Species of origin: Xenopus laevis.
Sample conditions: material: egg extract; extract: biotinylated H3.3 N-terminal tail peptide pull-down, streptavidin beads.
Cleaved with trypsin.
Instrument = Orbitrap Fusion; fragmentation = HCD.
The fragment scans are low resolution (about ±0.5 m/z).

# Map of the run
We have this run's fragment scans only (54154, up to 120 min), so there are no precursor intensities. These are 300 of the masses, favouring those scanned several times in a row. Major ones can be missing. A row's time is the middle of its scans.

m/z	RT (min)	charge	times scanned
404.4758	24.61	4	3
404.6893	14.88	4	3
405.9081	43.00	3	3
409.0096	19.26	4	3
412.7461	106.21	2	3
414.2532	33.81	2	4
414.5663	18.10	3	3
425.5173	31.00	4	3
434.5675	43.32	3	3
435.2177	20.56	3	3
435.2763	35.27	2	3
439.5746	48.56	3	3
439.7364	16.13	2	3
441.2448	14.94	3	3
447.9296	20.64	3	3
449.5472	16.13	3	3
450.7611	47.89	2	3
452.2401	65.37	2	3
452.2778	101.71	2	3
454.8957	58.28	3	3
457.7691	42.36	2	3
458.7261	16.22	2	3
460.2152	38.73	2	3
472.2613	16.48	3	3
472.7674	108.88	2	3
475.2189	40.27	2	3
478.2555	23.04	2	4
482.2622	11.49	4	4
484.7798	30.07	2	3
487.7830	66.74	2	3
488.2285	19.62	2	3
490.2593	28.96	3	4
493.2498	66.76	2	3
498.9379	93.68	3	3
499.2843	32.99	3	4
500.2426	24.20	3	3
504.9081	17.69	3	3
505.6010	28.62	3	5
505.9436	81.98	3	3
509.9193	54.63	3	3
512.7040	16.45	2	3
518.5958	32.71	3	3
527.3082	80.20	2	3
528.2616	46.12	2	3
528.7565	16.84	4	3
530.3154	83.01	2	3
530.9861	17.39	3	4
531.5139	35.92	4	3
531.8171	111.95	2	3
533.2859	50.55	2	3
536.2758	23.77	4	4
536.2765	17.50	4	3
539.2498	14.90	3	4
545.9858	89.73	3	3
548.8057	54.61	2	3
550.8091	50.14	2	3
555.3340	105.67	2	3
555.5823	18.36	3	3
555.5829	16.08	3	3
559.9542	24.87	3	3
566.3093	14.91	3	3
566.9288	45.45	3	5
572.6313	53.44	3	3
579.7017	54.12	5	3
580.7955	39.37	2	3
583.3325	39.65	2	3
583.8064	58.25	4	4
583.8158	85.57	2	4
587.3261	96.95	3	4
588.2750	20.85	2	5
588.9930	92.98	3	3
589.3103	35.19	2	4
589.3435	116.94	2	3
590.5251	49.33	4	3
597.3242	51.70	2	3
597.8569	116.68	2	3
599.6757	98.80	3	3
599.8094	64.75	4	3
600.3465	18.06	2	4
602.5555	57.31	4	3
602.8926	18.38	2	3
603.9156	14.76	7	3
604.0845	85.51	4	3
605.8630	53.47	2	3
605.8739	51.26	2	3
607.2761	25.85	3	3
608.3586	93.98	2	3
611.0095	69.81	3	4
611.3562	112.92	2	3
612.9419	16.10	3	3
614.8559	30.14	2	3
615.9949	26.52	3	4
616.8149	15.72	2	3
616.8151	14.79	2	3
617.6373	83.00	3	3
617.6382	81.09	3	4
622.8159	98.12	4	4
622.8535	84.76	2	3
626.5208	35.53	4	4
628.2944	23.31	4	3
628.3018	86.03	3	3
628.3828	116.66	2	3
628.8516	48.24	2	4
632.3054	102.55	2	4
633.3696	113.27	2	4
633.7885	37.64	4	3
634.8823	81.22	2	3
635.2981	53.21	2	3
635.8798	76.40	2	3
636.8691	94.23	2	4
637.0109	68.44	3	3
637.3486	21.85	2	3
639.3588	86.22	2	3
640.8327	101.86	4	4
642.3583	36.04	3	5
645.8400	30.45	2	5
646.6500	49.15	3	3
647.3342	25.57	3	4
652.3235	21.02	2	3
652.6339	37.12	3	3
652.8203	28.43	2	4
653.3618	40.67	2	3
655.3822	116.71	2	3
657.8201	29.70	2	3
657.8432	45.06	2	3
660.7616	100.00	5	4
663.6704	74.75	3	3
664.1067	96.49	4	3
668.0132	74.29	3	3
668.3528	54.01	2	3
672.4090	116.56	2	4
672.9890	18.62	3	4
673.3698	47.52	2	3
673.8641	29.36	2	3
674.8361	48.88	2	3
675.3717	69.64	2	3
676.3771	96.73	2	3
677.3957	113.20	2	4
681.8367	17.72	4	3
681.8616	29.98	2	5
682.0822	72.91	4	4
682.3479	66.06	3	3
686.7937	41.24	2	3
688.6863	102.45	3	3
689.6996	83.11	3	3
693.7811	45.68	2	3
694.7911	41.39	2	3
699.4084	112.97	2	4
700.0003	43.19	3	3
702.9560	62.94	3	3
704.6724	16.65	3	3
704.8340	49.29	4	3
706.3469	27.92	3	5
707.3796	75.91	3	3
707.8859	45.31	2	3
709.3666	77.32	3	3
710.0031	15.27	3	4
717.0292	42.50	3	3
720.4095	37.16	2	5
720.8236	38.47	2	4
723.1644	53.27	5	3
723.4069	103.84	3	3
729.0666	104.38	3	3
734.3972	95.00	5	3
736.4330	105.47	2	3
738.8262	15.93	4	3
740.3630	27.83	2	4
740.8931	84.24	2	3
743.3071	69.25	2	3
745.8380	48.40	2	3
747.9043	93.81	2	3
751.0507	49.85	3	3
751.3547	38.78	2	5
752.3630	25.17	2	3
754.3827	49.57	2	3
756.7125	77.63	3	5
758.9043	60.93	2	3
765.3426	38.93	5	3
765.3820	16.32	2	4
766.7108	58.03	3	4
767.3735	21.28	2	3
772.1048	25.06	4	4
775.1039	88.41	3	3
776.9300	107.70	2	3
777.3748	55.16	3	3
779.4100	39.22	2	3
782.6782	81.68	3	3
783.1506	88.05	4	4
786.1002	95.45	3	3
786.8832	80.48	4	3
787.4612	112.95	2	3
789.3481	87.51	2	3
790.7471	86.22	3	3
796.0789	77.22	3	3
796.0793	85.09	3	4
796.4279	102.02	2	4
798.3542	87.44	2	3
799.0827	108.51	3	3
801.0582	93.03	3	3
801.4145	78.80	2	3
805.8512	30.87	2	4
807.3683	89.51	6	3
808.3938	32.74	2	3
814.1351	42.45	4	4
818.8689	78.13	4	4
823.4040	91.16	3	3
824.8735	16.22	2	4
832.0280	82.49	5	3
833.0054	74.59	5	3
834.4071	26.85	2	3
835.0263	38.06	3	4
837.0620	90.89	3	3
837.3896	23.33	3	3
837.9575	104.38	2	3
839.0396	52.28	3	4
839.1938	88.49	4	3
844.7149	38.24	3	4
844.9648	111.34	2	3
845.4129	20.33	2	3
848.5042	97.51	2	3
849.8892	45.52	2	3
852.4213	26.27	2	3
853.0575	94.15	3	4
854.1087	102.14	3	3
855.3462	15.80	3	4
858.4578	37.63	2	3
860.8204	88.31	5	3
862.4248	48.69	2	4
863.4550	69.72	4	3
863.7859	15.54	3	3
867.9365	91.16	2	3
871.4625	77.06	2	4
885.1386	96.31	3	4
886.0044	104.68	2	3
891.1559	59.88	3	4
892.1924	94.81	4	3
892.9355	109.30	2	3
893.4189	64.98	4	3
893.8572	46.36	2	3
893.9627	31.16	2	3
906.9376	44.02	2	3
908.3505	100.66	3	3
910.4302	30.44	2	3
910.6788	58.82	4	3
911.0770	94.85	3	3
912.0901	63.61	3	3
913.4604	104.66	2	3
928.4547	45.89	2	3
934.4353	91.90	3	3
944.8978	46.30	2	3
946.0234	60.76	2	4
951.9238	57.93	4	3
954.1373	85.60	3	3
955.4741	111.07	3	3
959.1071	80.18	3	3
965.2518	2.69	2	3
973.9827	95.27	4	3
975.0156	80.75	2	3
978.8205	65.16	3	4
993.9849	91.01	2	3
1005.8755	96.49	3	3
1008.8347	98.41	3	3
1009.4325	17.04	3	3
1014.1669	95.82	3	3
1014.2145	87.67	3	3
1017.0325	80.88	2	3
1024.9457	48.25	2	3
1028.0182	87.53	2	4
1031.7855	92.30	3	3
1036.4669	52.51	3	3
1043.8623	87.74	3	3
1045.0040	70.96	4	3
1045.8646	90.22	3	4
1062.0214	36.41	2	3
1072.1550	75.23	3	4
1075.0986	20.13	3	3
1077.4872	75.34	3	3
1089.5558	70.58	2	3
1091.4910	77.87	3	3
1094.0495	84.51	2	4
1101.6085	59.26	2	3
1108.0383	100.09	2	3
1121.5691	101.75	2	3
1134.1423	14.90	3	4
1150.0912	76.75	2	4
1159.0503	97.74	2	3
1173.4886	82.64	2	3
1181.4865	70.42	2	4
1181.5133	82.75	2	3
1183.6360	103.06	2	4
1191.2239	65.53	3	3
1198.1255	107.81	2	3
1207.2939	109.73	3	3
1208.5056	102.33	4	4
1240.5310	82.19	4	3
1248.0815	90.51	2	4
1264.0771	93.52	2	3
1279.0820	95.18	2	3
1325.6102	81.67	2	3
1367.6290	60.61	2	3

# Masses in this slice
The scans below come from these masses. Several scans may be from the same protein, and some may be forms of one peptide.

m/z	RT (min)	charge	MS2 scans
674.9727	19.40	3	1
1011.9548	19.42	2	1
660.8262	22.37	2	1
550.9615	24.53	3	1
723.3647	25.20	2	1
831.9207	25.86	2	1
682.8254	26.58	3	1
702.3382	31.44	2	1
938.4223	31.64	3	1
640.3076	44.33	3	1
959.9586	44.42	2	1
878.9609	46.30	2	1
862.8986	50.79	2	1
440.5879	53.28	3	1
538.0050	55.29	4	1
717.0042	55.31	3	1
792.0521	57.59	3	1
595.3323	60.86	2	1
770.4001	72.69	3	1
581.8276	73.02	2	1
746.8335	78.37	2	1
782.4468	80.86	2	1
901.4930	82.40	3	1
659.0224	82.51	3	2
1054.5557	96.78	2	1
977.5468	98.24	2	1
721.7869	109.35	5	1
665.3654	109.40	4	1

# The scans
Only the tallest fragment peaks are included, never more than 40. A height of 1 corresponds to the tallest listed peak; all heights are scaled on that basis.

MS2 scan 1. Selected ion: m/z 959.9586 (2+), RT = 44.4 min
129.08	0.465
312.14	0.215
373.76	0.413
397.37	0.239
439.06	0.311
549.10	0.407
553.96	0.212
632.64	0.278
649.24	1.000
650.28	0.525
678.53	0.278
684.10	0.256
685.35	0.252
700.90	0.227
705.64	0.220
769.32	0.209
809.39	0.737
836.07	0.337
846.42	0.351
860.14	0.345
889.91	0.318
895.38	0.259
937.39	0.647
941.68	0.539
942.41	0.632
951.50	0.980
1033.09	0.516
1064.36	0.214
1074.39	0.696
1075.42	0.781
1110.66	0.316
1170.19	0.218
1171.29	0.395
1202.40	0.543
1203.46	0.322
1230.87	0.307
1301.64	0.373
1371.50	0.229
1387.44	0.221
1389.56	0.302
Hits:
#1 LSNSESVQHQMEFLNR (high, 99%)
Fragment matches: 549.10 (y4), 678.53 (y5), 809.39 (y6), 860.14 (y14++), 937.39 (y7), 1074.39 (y8), 1110.66 (b10), 1202.40 (y9), 1203.46 (y9 13C), 1301.64 (y10), 1371.50 (y11-NH3)

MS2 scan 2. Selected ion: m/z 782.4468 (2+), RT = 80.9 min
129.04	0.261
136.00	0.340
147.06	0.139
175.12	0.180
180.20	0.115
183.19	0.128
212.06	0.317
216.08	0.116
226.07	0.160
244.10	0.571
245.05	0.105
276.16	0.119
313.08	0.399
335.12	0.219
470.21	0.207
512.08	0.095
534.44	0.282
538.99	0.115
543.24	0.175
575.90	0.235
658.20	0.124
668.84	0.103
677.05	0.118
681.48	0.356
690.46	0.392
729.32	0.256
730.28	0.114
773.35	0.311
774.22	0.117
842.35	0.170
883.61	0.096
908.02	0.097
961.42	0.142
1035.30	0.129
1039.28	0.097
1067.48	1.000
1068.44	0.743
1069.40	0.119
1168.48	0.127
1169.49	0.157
Hits:
#1 IAPNTPQLADIIAAR (high, 99%)
Fragment matches: 175.12 (y1), 534.44 (y10++), 543.24 (y5), 575.90 (y11-H2O++), 658.20 (y6), 681.48 (y13-H2O++), 690.46 (y13++), 729.32 (y7), 730.28 (y7 13C), 773.35 (precursor-H2O++), 842.35 (y8), 1067.48 (y10), 1068.44 (y10 13C), 1168.48 (y11)

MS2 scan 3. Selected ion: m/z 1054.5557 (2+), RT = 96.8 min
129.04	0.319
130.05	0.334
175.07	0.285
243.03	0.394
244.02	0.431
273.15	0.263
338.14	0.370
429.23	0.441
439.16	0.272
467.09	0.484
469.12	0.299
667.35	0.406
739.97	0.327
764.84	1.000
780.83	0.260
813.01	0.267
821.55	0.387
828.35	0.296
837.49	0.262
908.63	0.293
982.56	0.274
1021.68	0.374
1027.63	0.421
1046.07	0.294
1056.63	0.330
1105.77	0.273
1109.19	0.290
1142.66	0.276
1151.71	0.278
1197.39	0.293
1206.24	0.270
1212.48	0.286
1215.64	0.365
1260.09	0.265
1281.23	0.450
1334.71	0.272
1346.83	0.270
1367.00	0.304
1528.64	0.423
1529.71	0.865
Hits:
#1 (pyro)-QLLEIPSSGHLTIGSYPNAK (fairly high, 90%)
Fragment matches: 129.04 (y1-H2O), 338.14 (b3), 429.23 (y4), 439.16 (a4), 467.09 (b4), 764.84 (y15++), 821.55 (y16++), 908.63 (b9), 1528.64 (y15)

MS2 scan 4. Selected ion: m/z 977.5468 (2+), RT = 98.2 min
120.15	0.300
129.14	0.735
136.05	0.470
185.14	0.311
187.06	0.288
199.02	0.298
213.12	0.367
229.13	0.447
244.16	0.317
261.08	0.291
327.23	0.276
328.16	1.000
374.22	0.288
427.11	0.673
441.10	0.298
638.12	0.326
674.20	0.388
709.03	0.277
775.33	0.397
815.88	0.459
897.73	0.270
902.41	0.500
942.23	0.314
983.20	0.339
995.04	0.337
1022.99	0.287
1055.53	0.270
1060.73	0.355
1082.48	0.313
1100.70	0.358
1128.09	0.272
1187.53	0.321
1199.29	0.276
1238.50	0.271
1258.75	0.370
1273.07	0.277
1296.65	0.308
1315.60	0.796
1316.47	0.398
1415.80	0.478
Hits:
#1 VDLVIVGAEGVVESGGVINK (fairly high, 90%)
Fragment matches: 187.06 (a2), 261.08 (y2), 328.16 (b3), 374.22 (y3), 427.11 (b4), 674.20 (y7), 902.41 (y9), 1187.53 (y12), 1258.75 (y13), 1315.60 (y14), 1316.47 (y14 13C)

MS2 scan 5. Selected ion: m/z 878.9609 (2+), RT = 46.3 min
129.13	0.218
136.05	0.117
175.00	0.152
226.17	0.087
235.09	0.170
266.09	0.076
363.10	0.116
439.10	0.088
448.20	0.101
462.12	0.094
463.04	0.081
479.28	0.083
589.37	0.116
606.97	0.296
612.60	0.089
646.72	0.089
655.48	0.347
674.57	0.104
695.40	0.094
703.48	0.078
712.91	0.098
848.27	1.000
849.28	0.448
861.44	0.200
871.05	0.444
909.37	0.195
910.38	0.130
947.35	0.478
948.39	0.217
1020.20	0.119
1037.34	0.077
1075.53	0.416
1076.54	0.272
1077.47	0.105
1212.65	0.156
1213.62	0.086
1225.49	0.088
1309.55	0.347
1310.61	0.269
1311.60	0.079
Hits:
#1 YGINPHQVPAQIYTR (high, 99%)
Fragment matches: 175.00 (y1), 439.10 (y3), 448.20 (b4), 606.97 (y10++), 655.48 (y11++), 703.48 (y12-H2O++), 848.27 (y7), 849.28 (y7 13C), 909.37 (b8), 910.38 (b8 13C), 947.35 (y8), 948.39 (y8 13C), 1075.53 (y9), 1076.54 (y9 13C), 1212.65 (y10), 1213.62 (y10 13C), 1309.55 (y11), 1310.61 (y11 13C)

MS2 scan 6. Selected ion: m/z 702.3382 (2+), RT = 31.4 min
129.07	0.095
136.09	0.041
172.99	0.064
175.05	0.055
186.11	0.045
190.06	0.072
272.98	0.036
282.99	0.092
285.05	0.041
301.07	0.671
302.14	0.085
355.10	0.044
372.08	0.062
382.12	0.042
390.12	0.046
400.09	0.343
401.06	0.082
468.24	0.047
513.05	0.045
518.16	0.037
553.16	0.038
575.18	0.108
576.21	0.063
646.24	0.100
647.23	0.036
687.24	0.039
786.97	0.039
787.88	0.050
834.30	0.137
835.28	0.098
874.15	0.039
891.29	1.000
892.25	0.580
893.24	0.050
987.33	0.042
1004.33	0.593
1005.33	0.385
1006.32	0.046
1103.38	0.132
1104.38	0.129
Hits:
#1 DGQVIGMGAGQQSR (high, 99%)
Fragment matches: 172.99 (b2), 175.05 (y1), 272.98 (a3), 282.99 (b3-H2O), 301.07 (b3), 382.12 (b4-H2O), 390.12 (y3), 400.09 (b4), 401.06 (b4 13C), 513.05 (b5), 518.16 (y4), 553.16 (b6-NH3), 575.18 (y5), 646.24 (y6), 647.23 (y6 13C), 834.30 (y8), 891.29 (y9), 892.25 (y9 13C), 987.33 (y10-NH3), 1004.33 (y10), 1005.33 (y10 13C), 1103.38 (y11)

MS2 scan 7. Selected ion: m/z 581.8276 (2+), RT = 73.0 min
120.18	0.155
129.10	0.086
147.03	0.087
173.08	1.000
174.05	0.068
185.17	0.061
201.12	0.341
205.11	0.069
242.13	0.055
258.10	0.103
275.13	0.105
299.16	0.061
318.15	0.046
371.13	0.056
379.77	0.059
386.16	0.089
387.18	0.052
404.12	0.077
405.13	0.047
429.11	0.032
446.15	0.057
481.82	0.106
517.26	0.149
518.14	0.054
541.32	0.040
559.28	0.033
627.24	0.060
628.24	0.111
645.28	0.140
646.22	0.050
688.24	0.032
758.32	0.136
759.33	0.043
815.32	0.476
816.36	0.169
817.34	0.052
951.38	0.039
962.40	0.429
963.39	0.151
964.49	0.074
Hits:
#1 SLFGLQLEQK (high, 99%)
Fragment matches: 120.18 (Imm-F), 129.10 (y1-H2O), 147.03 (y1), 173.08 (a2), 201.12 (b2), 258.10 (y2-NH3), 275.13 (y2), 379.77 (y6++), 386.16 (y3-H2O), 404.12 (y3), 405.13 (b4), 481.82 (y8++), 517.26 (y4), 627.24 (y5-H2O), 628.24 (b6-H2O or y5-NH3), 645.28 (y5), 758.32 (y6), 759.33 (b7), 815.32 (y7), 816.36 (y7 13C), 962.40 (y8), 963.39 (y8 13C)

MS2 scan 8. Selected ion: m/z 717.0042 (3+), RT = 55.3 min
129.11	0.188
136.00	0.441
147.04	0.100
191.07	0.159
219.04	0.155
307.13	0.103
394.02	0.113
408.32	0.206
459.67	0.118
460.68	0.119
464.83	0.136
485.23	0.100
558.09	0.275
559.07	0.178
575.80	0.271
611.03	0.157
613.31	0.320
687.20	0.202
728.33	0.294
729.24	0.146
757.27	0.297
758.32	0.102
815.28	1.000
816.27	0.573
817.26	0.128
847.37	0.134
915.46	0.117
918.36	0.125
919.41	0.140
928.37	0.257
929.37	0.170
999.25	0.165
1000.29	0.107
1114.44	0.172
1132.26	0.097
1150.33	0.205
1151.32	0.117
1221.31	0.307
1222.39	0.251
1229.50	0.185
Hits:
#1 AFTHTAQYDDAISDYFRK (high, 99%)
Fragment matches: 136.00 (Imm-Y), 147.04 (y1), 191.07 (a2), 219.04 (b2), 307.13 (y4++), 408.32 (y6++), 460.68 (b8++), 464.83 (y7++ or y11+++), 558.09 (b5 or y9++), 575.80 (b10++), 613.31 (y4), 728.33 (y5), 729.24 (y5 13C), 757.27 (b7), 758.32 (b7 13C), 815.28 (y6), 816.27 (y6 13C), 847.37 (y14++), 915.46 (y15++), 928.37 (y7), 929.37 (y7 13C), 1114.44 (y9), 1150.33 (b10), 1151.32 (b10 13C), 1221.31 (b11), 1222.39 (b11 13C), 1229.50 (y10)

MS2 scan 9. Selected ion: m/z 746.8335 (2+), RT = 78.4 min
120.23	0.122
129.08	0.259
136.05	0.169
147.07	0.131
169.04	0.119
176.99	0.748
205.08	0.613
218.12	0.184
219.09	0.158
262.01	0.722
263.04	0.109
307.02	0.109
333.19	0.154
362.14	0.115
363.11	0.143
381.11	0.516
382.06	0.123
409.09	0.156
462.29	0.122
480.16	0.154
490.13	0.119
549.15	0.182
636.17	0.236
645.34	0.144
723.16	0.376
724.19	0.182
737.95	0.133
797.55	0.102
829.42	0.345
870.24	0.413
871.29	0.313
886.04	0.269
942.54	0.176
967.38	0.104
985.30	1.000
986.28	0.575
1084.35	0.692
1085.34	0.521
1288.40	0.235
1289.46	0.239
Hits:
#1 GFGFVDFSSSEDAK (high, 99%)
Fragment matches: 129.08 (y1-H2O), 147.07 (y1), 176.99 (a2), 205.08 (b2), 218.12 (y2), 262.01 (b3), 333.19 (y3), 362.14 (y7++), 381.11 (a4), 409.09 (b4), 462.29 (y4), 480.16 (a5), 490.13 (b5-H2O), 549.15 (y5), 636.17 (y6), 723.16 (y7), 724.19 (y7 13C), 737.95 (precursor-H2O++), 870.24 (y8), 967.38 (y9-H2O), 985.30 (y9), 986.28 (y9 13C), 1084.35 (y10), 1085.34 (y10 13C), 1288.40 (y12), 1289.46 (y12 13C)

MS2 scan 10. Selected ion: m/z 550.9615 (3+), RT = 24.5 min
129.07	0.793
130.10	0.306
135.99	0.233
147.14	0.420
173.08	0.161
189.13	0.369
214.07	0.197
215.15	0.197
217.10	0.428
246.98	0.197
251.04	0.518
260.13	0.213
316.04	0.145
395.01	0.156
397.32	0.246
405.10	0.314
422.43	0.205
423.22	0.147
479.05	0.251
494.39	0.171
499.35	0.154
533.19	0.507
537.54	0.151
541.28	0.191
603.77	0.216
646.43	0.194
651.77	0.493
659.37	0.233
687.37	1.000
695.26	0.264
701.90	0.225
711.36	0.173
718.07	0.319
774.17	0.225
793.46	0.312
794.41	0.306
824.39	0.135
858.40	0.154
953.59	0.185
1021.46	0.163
Hits:
#1 SEVEGKDLPEHAVLK (high, 99%)
Fragment matches: 129.07 (y1-H2O), 147.14 (y1), 189.13 (a2), 217.10 (b2), 260.13 (y2), 316.04 (b3 or b6++), 397.32 (y7++), 603.77 (y11++), 659.37 (y12-H2O++), 687.37 (b13-H2O++), 718.07 (y13++), 793.46 (y7), 858.40 (b8), 1021.46 (y9)

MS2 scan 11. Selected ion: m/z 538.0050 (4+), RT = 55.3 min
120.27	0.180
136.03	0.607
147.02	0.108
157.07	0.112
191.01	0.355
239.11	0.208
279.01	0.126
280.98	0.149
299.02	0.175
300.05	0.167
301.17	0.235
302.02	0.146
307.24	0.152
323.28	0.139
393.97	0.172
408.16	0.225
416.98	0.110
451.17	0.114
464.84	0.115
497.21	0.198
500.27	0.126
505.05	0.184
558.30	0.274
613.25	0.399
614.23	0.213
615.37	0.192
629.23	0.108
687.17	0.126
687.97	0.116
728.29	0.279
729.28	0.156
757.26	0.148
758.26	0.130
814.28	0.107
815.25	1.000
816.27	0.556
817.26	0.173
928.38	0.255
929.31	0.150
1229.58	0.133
The same neutral mass as scan 8, at another charge and at about the same time. Recurring here: that scan's y1, y4, y4++, y5, y6, y6++, y7 and y10.
Hits:
#1 AFTHTAQYDDAISDYFRK (high, 99%)
Fragment matches: 136.03 (Imm-Y), 147.02 (y1), 191.01 (a2), 307.24 (y4++), 408.16 (y6++), 464.84 (y7++ or y11+++), 500.27 (y8++), 613.25 (y4), 614.23 (y4 13C), 629.23 (b6), 728.29 (y5), 729.28 (y5 13C), 757.26 (b7), 815.25 (y6), 816.27 (y6 13C), 928.38 (y7), 929.31 (y7 13C), 1229.58 (y10)

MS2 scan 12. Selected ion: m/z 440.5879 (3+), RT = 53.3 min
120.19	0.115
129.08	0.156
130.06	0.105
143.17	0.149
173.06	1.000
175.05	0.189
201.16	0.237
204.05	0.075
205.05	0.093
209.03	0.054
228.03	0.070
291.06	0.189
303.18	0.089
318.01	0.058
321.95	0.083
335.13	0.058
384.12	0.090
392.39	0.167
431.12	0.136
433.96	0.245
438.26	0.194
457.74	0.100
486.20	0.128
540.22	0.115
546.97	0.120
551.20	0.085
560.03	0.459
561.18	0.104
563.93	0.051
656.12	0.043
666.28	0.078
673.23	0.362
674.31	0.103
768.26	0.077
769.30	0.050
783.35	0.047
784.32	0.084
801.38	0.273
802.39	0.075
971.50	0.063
Hits:
#1 SLFGLQLEQKR via the M+1 peak (high, 99%)
Fragment matches: 120.19 (Imm-F), 173.06 (a2), 175.05 (y1), 201.16 (b2), 303.18 (y2), 392.39 (y6-H2O++), 431.12 (y3), 457.74 (y7++), 486.20 (y8++), 560.03 (y9++ or y4), 563.93 (b10-H2O++), 673.23 (y5), 674.31 (y5 13C), 783.35 (y6-H2O), 784.32 (y6-NH3), 801.38 (y6), 802.39 (y6 13C), 971.50 (y8)

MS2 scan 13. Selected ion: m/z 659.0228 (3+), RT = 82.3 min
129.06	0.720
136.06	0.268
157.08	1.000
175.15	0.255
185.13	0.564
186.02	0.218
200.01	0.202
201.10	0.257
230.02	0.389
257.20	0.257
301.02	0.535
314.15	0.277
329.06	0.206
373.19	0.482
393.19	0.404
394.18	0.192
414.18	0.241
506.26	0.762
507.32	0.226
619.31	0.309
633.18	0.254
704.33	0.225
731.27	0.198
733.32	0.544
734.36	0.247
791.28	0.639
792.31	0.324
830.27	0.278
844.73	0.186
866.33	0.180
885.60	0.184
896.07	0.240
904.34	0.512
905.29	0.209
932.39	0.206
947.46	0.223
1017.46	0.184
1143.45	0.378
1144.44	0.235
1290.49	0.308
Hits:
#1 AIEVGSKDIDDVNIIAFR (high, 99%)
Fragment matches: 157.08 (a2 or y1-H2O), 175.15 (y1), 185.13 (b2), 314.15 (b3), 393.19 (y3), 506.26 (y4), 507.32 (y4 13C), 619.31 (y5), 733.32 (y6), 734.36 (y6 13C), 896.07 (y16++), 947.46 (y8), 1143.45 (b11), 1144.44 (b11 13C), 1290.49 (y11)

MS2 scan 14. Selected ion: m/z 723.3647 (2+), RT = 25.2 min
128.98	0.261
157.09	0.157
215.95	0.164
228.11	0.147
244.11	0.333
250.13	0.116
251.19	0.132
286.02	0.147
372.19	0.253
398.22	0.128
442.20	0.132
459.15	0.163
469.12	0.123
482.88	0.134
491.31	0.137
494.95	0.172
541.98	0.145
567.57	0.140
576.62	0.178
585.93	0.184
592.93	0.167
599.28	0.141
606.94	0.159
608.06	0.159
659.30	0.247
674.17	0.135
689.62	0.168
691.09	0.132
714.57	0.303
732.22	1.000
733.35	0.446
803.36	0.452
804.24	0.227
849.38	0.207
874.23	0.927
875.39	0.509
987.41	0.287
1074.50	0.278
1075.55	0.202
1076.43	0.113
Hits:
#1 SGVQSIAAPSGSAADK (fairly high, 90%)
Fragment matches: 128.98 (y1-H2O), 215.95 (a3), 244.11 (b3), 372.19 (b4), 442.20 (b5-NH3), 459.15 (b5), 491.31 (y5), 714.57 (precursor-H2O++), 732.22 (y8), 733.35 (y8 13C), 803.36 (y9), 804.24 (y9 13C), 874.23 (y10), 875.39 (y10 13C), 987.41 (y11), 1074.50 (y12), 1075.55 (y12 13C)

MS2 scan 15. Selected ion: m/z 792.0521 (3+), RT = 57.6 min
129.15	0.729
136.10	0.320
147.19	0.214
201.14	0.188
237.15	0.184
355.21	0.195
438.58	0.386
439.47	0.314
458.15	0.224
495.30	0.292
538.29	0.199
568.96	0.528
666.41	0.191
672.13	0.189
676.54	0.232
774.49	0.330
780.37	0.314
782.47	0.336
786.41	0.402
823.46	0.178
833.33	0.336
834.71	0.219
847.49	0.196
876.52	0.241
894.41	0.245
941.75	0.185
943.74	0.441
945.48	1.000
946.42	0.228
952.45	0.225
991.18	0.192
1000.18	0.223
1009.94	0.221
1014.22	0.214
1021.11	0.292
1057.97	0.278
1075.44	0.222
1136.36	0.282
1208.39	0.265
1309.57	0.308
Hits:
#1 (pyro)-QLQHDRDLFYNQSQELQTK (fairly high, 90%)
Fragment matches: 129.15 (y1-H2O), 136.10 (Imm-Y), 147.19 (y1), 438.58 (b7++), 495.30 (b8++), 538.29 (y9++), 568.96 (b9++), 786.41 (precursor-H2O+++), 833.33 (y7), 876.52 (b7 or y14-H2O++), 943.74 (b15++), 991.18 (b16-H2O++), 1000.18 (b16++), 1075.44 (y9 or y17++), 1136.36 (b9)

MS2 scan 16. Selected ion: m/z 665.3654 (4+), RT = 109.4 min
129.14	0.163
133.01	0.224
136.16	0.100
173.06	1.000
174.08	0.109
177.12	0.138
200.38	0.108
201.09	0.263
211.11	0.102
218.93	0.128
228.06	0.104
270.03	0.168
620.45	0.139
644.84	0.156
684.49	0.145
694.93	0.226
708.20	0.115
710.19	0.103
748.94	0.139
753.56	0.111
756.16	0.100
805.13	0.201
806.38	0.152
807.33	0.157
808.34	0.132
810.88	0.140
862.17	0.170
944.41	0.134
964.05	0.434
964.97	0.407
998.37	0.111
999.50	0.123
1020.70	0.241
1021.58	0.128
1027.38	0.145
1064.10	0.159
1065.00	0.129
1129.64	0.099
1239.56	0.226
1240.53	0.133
Hits:
#1 SISLMSIGFLLEKPDDAVVWRGPK (fairly high, 90%)
Fragment matches: 173.06 (a2), 201.09 (b2), 270.03 (b3-H2O), 620.45 (y11++), 684.49 (y12++), 748.94 (y13++), 753.56 (y20+++), 807.33 (b15-H2O++), 862.17 (y15++), 964.05 (y17++), 999.50 (b19-H2O++), 1020.70 (y18++), 1027.38 (y9), 1064.10 (y19++), 1129.64 (y20++), 1239.56 (y11), 1240.53 (y11 13C)

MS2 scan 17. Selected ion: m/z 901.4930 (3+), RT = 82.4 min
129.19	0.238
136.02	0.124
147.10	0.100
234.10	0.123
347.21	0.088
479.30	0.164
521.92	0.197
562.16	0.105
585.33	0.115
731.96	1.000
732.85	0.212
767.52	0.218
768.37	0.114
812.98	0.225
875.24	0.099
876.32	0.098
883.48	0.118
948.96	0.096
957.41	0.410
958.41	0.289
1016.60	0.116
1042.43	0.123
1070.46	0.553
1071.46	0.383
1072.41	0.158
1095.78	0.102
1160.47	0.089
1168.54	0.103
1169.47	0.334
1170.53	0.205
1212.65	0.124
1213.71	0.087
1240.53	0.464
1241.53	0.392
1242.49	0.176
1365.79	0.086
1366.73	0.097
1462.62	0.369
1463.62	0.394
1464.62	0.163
Hits:
#1 IISREVSDGIVAPGYEDEALKILSK (fairly high, 90%)
Fragment matches: 136.02 (Imm-Y), 147.10 (y1), 234.10 (y2), 347.21 (y3), 479.30 (b9++), 585.33 (b11++), 731.96 (y13++), 767.52 (y14++), 883.48 (y8-H2O), 957.41 (b9), 958.41 (b9 13C), 1016.60 (y9), 1042.43 (a10), 1070.46 (b10), 1071.46 (b10 13C), 1169.47 (b11), 1170.53 (b11 13C), 1240.53 (b12), 1241.53 (b12 13C), 1462.62 (y13), 1463.62 (y13 13C)

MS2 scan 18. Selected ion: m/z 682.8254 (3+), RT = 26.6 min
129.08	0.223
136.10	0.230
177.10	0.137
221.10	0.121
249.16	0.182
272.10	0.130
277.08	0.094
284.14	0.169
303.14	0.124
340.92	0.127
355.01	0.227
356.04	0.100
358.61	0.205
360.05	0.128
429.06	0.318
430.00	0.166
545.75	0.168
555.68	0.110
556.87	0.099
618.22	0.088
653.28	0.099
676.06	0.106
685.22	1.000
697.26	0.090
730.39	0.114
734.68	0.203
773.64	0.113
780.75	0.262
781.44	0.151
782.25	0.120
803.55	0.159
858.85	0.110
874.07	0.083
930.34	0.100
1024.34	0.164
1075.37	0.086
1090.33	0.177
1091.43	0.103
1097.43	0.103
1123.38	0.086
Hits: unknown

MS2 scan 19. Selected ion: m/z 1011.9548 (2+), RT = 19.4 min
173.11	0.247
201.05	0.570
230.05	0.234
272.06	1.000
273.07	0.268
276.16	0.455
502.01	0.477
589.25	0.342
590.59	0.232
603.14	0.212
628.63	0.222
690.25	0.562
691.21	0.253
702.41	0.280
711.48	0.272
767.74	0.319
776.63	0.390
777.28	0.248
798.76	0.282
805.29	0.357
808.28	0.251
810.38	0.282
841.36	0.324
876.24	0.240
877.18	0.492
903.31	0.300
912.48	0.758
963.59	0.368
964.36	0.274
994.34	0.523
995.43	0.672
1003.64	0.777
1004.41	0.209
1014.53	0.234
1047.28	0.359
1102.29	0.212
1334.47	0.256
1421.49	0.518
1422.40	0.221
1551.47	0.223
Hits:
#1 SIAAEMGNSDNKDTSPETR (high, 99%)
Fragment matches: 173.11 (a2), 201.05 (b2), 272.06 (b3), 276.16 (y2), 502.01 (y4), 589.25 (y5), 603.14 (b6), 690.25 (y6), 691.21 (y6 13C), 776.63 (y14++), 805.29 (y7), 841.36 (y15++), 876.24 (y16++), 1047.28 (y9), 1551.47 (y14)

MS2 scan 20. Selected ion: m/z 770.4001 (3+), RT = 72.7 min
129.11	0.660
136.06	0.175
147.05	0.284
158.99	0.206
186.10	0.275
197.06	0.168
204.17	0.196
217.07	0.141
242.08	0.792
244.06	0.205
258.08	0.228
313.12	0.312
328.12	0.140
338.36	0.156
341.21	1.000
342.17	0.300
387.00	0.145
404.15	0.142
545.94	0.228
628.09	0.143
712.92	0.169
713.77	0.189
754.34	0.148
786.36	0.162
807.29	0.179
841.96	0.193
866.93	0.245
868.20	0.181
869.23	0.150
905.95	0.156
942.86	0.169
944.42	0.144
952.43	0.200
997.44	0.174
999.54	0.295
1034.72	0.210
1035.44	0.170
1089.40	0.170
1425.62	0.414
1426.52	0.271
Hits:
#1 AAVAWEAGKPLSMEEVEVAPPK (high, 99%)
Fragment matches: 129.11 (y1-H2O), 147.05 (y1), 158.99 (Imm-W), 242.08 (b3), 244.06 (y2), 313.12 (b4), 341.21 (y3), 713.77 (y13++), 786.36 (b15++), 905.95 (y17++), 997.44 (y9), 1034.72 (y19++), 1425.62 (y13), 1426.52 (y13 13C)

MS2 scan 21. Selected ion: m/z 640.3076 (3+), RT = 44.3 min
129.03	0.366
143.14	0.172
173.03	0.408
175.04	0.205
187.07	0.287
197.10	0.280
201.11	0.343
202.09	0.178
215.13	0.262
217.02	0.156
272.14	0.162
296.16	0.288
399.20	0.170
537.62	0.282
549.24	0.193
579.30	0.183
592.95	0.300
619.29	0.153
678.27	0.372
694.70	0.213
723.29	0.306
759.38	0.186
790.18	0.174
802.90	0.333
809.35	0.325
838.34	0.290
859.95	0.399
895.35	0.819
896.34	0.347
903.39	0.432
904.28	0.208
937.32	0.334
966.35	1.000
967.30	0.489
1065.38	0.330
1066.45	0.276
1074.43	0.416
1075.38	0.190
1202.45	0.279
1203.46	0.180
The same neutral mass as scan 1, at another charge and at about the same time. Shared peaks include that scan's y4, y5, y6, y7, y8, y9 and y14++.
Hits:
#1 LSNSESVQHQMEFLNR (high, 99%)
Fragment matches: 173.03 (a2), 175.04 (y1), 201.11 (b2), 272.14 (y2-NH3), 537.62 (y8++), 549.24 (y4), 678.27 (y5), 694.70 (y11++), 759.38 (b13++ or y12++), 802.90 (y13++), 809.35 (y6), 859.95 (y14++), 903.39 (y15++), 937.32 (y7), 1074.43 (y8), 1075.38 (y8 13C), 1202.45 (y9), 1203.46 (y9 13C)

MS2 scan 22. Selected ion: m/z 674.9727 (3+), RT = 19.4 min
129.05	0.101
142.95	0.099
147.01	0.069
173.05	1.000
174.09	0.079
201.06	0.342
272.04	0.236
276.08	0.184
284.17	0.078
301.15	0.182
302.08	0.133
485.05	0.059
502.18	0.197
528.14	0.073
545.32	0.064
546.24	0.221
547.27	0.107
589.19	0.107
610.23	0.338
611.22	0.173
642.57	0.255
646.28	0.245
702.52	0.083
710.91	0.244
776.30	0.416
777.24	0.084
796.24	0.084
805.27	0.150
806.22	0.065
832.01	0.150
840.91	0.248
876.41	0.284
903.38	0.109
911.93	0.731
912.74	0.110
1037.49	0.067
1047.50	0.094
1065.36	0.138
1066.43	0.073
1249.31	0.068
Same neutral mass as scan 19, at another charge and at about the same time. The peaks in common include that scan's y2, y4, y5, y7, y9, y14++, y15++ and y16++.
Hits:
#1 SIAAEMGNSDNKDTSPETR (high, 99%)
Fragment matches: 173.05 (a2), 201.06 (b2), 272.04 (b3), 276.08 (y2), 485.05 (y4-NH3), 502.18 (y4), 589.19 (y5), 610.23 (b12++), 646.28 (y18+++), 710.91 (y13++), 776.30 (y14++), 805.27 (y7), 806.22 (y7 13C), 832.01 (y15-H2O++), 840.91 (y15++), 876.41 (y16++), 903.38 (y17-NH3++ or y17-H2O++), 911.93 (y17++), 1047.50 (y9), 1249.31 (y11)

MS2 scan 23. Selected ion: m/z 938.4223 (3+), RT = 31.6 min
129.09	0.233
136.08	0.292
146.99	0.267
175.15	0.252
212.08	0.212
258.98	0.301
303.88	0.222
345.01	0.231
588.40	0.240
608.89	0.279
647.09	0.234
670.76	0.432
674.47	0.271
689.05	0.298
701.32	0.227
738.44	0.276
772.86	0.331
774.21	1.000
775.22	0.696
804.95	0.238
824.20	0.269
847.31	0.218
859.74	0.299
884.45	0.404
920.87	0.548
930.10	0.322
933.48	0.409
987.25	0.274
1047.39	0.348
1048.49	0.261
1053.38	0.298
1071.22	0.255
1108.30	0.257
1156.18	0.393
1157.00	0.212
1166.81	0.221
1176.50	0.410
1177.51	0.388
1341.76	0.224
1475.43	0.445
Hits:
#1 SSERWQPDTEEEYEDSSGNVVNKK (fairly high, 90%)
Fragment matches: 129.09 (y1-H2O), 136.08 (Imm-Y), 146.99 (y1), 175.15 (b2), 303.88 (b3), 608.89 (b10++), 670.76 (y12++), 701.32 (y6), 774.21 (b6), 1047.39 (y10), 1048.49 (y10 13C), 1176.50 (y11)

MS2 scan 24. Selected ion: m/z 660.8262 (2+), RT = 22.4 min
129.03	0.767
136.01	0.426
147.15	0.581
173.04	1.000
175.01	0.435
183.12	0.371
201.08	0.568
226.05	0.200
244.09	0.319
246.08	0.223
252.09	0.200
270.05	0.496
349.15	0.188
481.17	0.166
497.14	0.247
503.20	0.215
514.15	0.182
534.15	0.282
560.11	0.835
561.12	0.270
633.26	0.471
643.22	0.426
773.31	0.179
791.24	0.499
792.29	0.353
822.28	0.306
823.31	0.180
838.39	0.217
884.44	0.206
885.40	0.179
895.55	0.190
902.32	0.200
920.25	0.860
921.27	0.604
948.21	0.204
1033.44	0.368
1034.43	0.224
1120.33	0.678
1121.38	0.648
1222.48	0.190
Hits:
#1 VTSLEEQNAAMK (high, 99%)
Fragment matches: 129.03 (y1-H2O), 147.15 (y1), 173.04 (a2), 183.12 (b2-H2O), 201.08 (b2), 270.05 (b3-H2O), 349.15 (y3), 534.15 (y5), 773.31 (y7-H2O), 791.24 (y7), 884.44 (b8-NH3), 902.32 (y8-H2O), 920.25 (y8), 921.27 (y8 13C), 1033.44 (y9), 1034.43 (y9 13C), 1120.33 (y10)

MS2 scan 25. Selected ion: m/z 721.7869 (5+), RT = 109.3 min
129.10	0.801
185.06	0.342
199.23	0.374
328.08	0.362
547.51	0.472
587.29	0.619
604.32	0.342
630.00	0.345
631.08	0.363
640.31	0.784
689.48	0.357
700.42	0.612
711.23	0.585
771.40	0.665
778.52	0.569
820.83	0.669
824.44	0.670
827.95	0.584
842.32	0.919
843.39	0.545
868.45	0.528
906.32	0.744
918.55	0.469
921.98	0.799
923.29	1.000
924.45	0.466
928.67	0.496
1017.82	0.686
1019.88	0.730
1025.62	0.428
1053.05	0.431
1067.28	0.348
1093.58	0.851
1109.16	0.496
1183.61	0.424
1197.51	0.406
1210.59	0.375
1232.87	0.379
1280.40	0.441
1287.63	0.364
Hits:
#1 KSGVQSIAAPSGSAADKVVIDACNELGIVLAHTNLR (fairly high, 90%)
Fragment matches: 547.51 (y10++), 587.29 (b6), 640.31 (y5), 700.42 (b7), 711.23 (y6), 771.40 (b8), 778.52 (b17++), 824.44 (y7), 827.95 (b18++), 842.32 (b9), 843.39 (b9 13C), 1025.62 (y19++), 1093.58 (y10)

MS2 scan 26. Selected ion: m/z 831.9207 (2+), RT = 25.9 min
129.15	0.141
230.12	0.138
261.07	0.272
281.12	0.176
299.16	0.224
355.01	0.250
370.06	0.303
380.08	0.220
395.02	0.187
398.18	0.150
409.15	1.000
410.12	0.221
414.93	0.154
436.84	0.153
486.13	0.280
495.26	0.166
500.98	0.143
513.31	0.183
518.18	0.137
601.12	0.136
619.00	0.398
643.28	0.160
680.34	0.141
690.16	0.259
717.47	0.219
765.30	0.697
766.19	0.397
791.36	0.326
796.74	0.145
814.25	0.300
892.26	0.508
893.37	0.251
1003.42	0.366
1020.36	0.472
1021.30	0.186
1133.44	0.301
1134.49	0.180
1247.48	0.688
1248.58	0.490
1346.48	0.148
Hits:
#1 AGTSVNLQTTATQEGGK (high, 99%)
Fragment matches: 230.12 (b3), 261.07 (y3), 299.16 (b4-H2O), 398.18 (b5-H2O), 518.18 (y5), 601.12 (y6-H2O), 619.00 (y6), 643.28 (b7), 690.16 (y7), 717.47 (y14++), 791.36 (y8), 796.74 (y16++), 892.26 (y9), 893.37 (y9 13C), 1020.36 (y10), 1021.30 (y10 13C), 1133.44 (y11), 1134.49 (y11 13C), 1247.48 (y12), 1248.58 (y12 13C), 1346.48 (y13)

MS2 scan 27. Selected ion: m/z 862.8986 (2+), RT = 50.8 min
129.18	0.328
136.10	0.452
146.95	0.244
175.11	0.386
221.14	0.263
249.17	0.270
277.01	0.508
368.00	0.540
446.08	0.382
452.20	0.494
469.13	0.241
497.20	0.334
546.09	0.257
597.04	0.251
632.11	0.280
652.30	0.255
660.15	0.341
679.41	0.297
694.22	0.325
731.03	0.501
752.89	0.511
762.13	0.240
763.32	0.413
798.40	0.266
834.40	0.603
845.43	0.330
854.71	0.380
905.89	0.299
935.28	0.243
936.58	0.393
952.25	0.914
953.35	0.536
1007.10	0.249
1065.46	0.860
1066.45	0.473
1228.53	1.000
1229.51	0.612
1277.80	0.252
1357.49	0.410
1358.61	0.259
Hits:
#1 GYFEYIEENKYNR (high, 99%)
Fragment matches: 136.10 (Imm-Y), 175.11 (y1), 221.14 (b2), 368.00 (b3), 452.20 (y3), 469.13 (a4), 497.20 (b4), 632.11 (a5), 660.15 (b5), 679.41 (y10++), 694.22 (y5), 752.89 (y11++), 834.40 (y12++), 854.71 (precursor-NH3++), 935.28 (y7-NH3), 952.25 (y7), 953.35 (y7 13C), 1065.46 (y8), 1066.45 (y8 13C), 1228.53 (y9), 1229.51 (y9 13C), 1357.49 (y10), 1358.61 (y10 13C)

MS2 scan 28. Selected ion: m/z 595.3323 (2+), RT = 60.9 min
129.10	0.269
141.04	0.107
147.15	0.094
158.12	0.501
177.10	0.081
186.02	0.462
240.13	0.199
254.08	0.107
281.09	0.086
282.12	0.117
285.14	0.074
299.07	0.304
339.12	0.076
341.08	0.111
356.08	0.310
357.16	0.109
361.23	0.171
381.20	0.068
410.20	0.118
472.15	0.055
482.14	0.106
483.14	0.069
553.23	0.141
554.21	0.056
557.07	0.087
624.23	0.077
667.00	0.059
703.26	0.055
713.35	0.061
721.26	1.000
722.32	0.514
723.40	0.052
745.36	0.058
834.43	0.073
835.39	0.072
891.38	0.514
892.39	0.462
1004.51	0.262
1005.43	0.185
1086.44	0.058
Hits:
#1 NALGLPAATSFK (high, 99%)
Fragment matches: 129.10 (y1-H2O), 147.15 (y1), 158.12 (a2), 186.02 (b2), 281.09 (b3-H2O), 282.12 (b3-NH3), 299.07 (b3), 339.12 (b4-NH3), 356.08 (b4), 357.16 (b4 13C), 361.23 (y7++), 381.20 (y3), 482.14 (y4), 553.23 (y5), 554.21 (y5 13C), 624.23 (y6), 703.26 (y7-H2O), 721.26 (y7), 722.32 (y7 13C), 834.43 (y8), 891.38 (y9), 1004.51 (y10), 1005.43 (y10 13C)

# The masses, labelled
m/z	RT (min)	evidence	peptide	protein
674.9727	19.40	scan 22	SIAAEMGNSDNKDTSPETR	a variant or close relative of Bifunctional purine biosynthesis protein ATIC (Q6ING0)
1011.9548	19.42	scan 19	SIAAEMGNSDNKDTSPETR	a variant or close relative of Bifunctional purine biosynthesis protein ATIC (Q6ING0)
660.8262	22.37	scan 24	VTSLEEQNAAMK	tsc1.S
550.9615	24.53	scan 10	SEVEGKDLPEHAVLK	hnrnpu.S
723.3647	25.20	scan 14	SGVQSIAAPSGSAADK	Bifunctional purine biosynthesis protein ATIC (Q6ING0)
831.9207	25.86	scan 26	AGTSVNLQTTATQEGGK	nomo3.L
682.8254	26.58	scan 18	unknown	-
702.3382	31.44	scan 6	DGQVIGMGAGQQSR	Bifunctional purine biosynthesis protein ATIC (Q6ING0)
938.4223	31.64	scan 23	SSERWQPDTEEEYEDSSGNVVNKK	sf3a3.S
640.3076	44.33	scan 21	LSNSESVQHQMEFLNR	tsc1.S
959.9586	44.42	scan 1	LSNSESVQHQMEFLNR	tsc1.S
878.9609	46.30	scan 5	YGINPHQVPAQIYTR	Bifunctional purine biosynthesis protein ATIC (Q6ING0)
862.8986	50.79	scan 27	GYFEYIEENKYNR	hnrnpu.S
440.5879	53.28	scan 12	SLFGLQLEQKR via the M+1 peak	Bifunctional purine biosynthesis protein ATIC (Q6ING0)
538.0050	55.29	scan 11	AFTHTAQYDDAISDYFRK	Bifunctional purine biosynthesis protein ATIC (Q6ING0)
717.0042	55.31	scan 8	AFTHTAQYDDAISDYFRK	Bifunctional purine biosynthesis protein ATIC (Q6ING0)
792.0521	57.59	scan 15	(pyro)-QLQHDRDLFYNQSQELQTK	tsc1.S
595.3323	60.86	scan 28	NALGLPAATSFK	Bifunctional purine biosynthesis protein ATIC (Q6ING0)
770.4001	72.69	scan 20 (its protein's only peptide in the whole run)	AAVAWEAGKPLSMEEVEVAPPK	adh5.L (rests on one peptide)
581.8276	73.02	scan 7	SLFGLQLEQK	Bifunctional purine biosynthesis protein ATIC (Q6ING0)
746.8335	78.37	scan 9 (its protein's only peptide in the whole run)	GFGFVDFSSSEDAK	Nucleolin (B7ZR96) (rests on one peptide)
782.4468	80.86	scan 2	IAPNTPQLADIIAAR	nomo3.L
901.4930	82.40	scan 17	IISREVSDGIVAPGYEDEALKILSK	Bifunctional purine biosynthesis protein ATIC (Q6ING0)
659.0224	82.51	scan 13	AIEVGSKDIDDVNIIAFR	nomo3.L
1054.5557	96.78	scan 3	(pyro)-QLLEIPSSGHLTIGSYPNAK	tsc1.S
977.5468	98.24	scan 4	VDLVIVGAEGVVESGGVINK	eif2b1.L
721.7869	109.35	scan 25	KSGVQSIAAPSGSAADKVVIDACNELGIVLAHTNLR	Bifunctional purine biosynthesis protein ATIC (Q6ING0)
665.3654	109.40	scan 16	SISLMSIGFLLEKPDDAVVWRGPK	nubp2

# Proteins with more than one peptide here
- Scans 1, 3, 15, 21 and 24: 4 peptides of Hamartin isoform X1 (tsc1.S, A0A8J0TG50). These scans cover residues 705-716, 760-778, 814-829 and 1028-1047 of its 1111 residues.
- Scans 2, 13 and 26: 3 peptides of NODAL modulator 3 L homeolog isoform X1 (nomo3.L, A0A1L8EXK5). These scans cover residues 141-157, 380-394 and 1020-1037 of its 1207 residues.
- Scans 5, 6, 7, 8, 11, 12, 14, 17, 19, 22, 25 and 28: 10 peptides of Bifunctional purine biosynthesis protein ATIC (LOC443576, Q6ING0) or of its close relatives.
- Scans 10 and 27: 2 peptides of Heterogeneous nuclear ribonucleoprotein U (hnrnpu.S, Q9YHY5). These scans cover residues 200-212 and 564-578 of its 774 residues.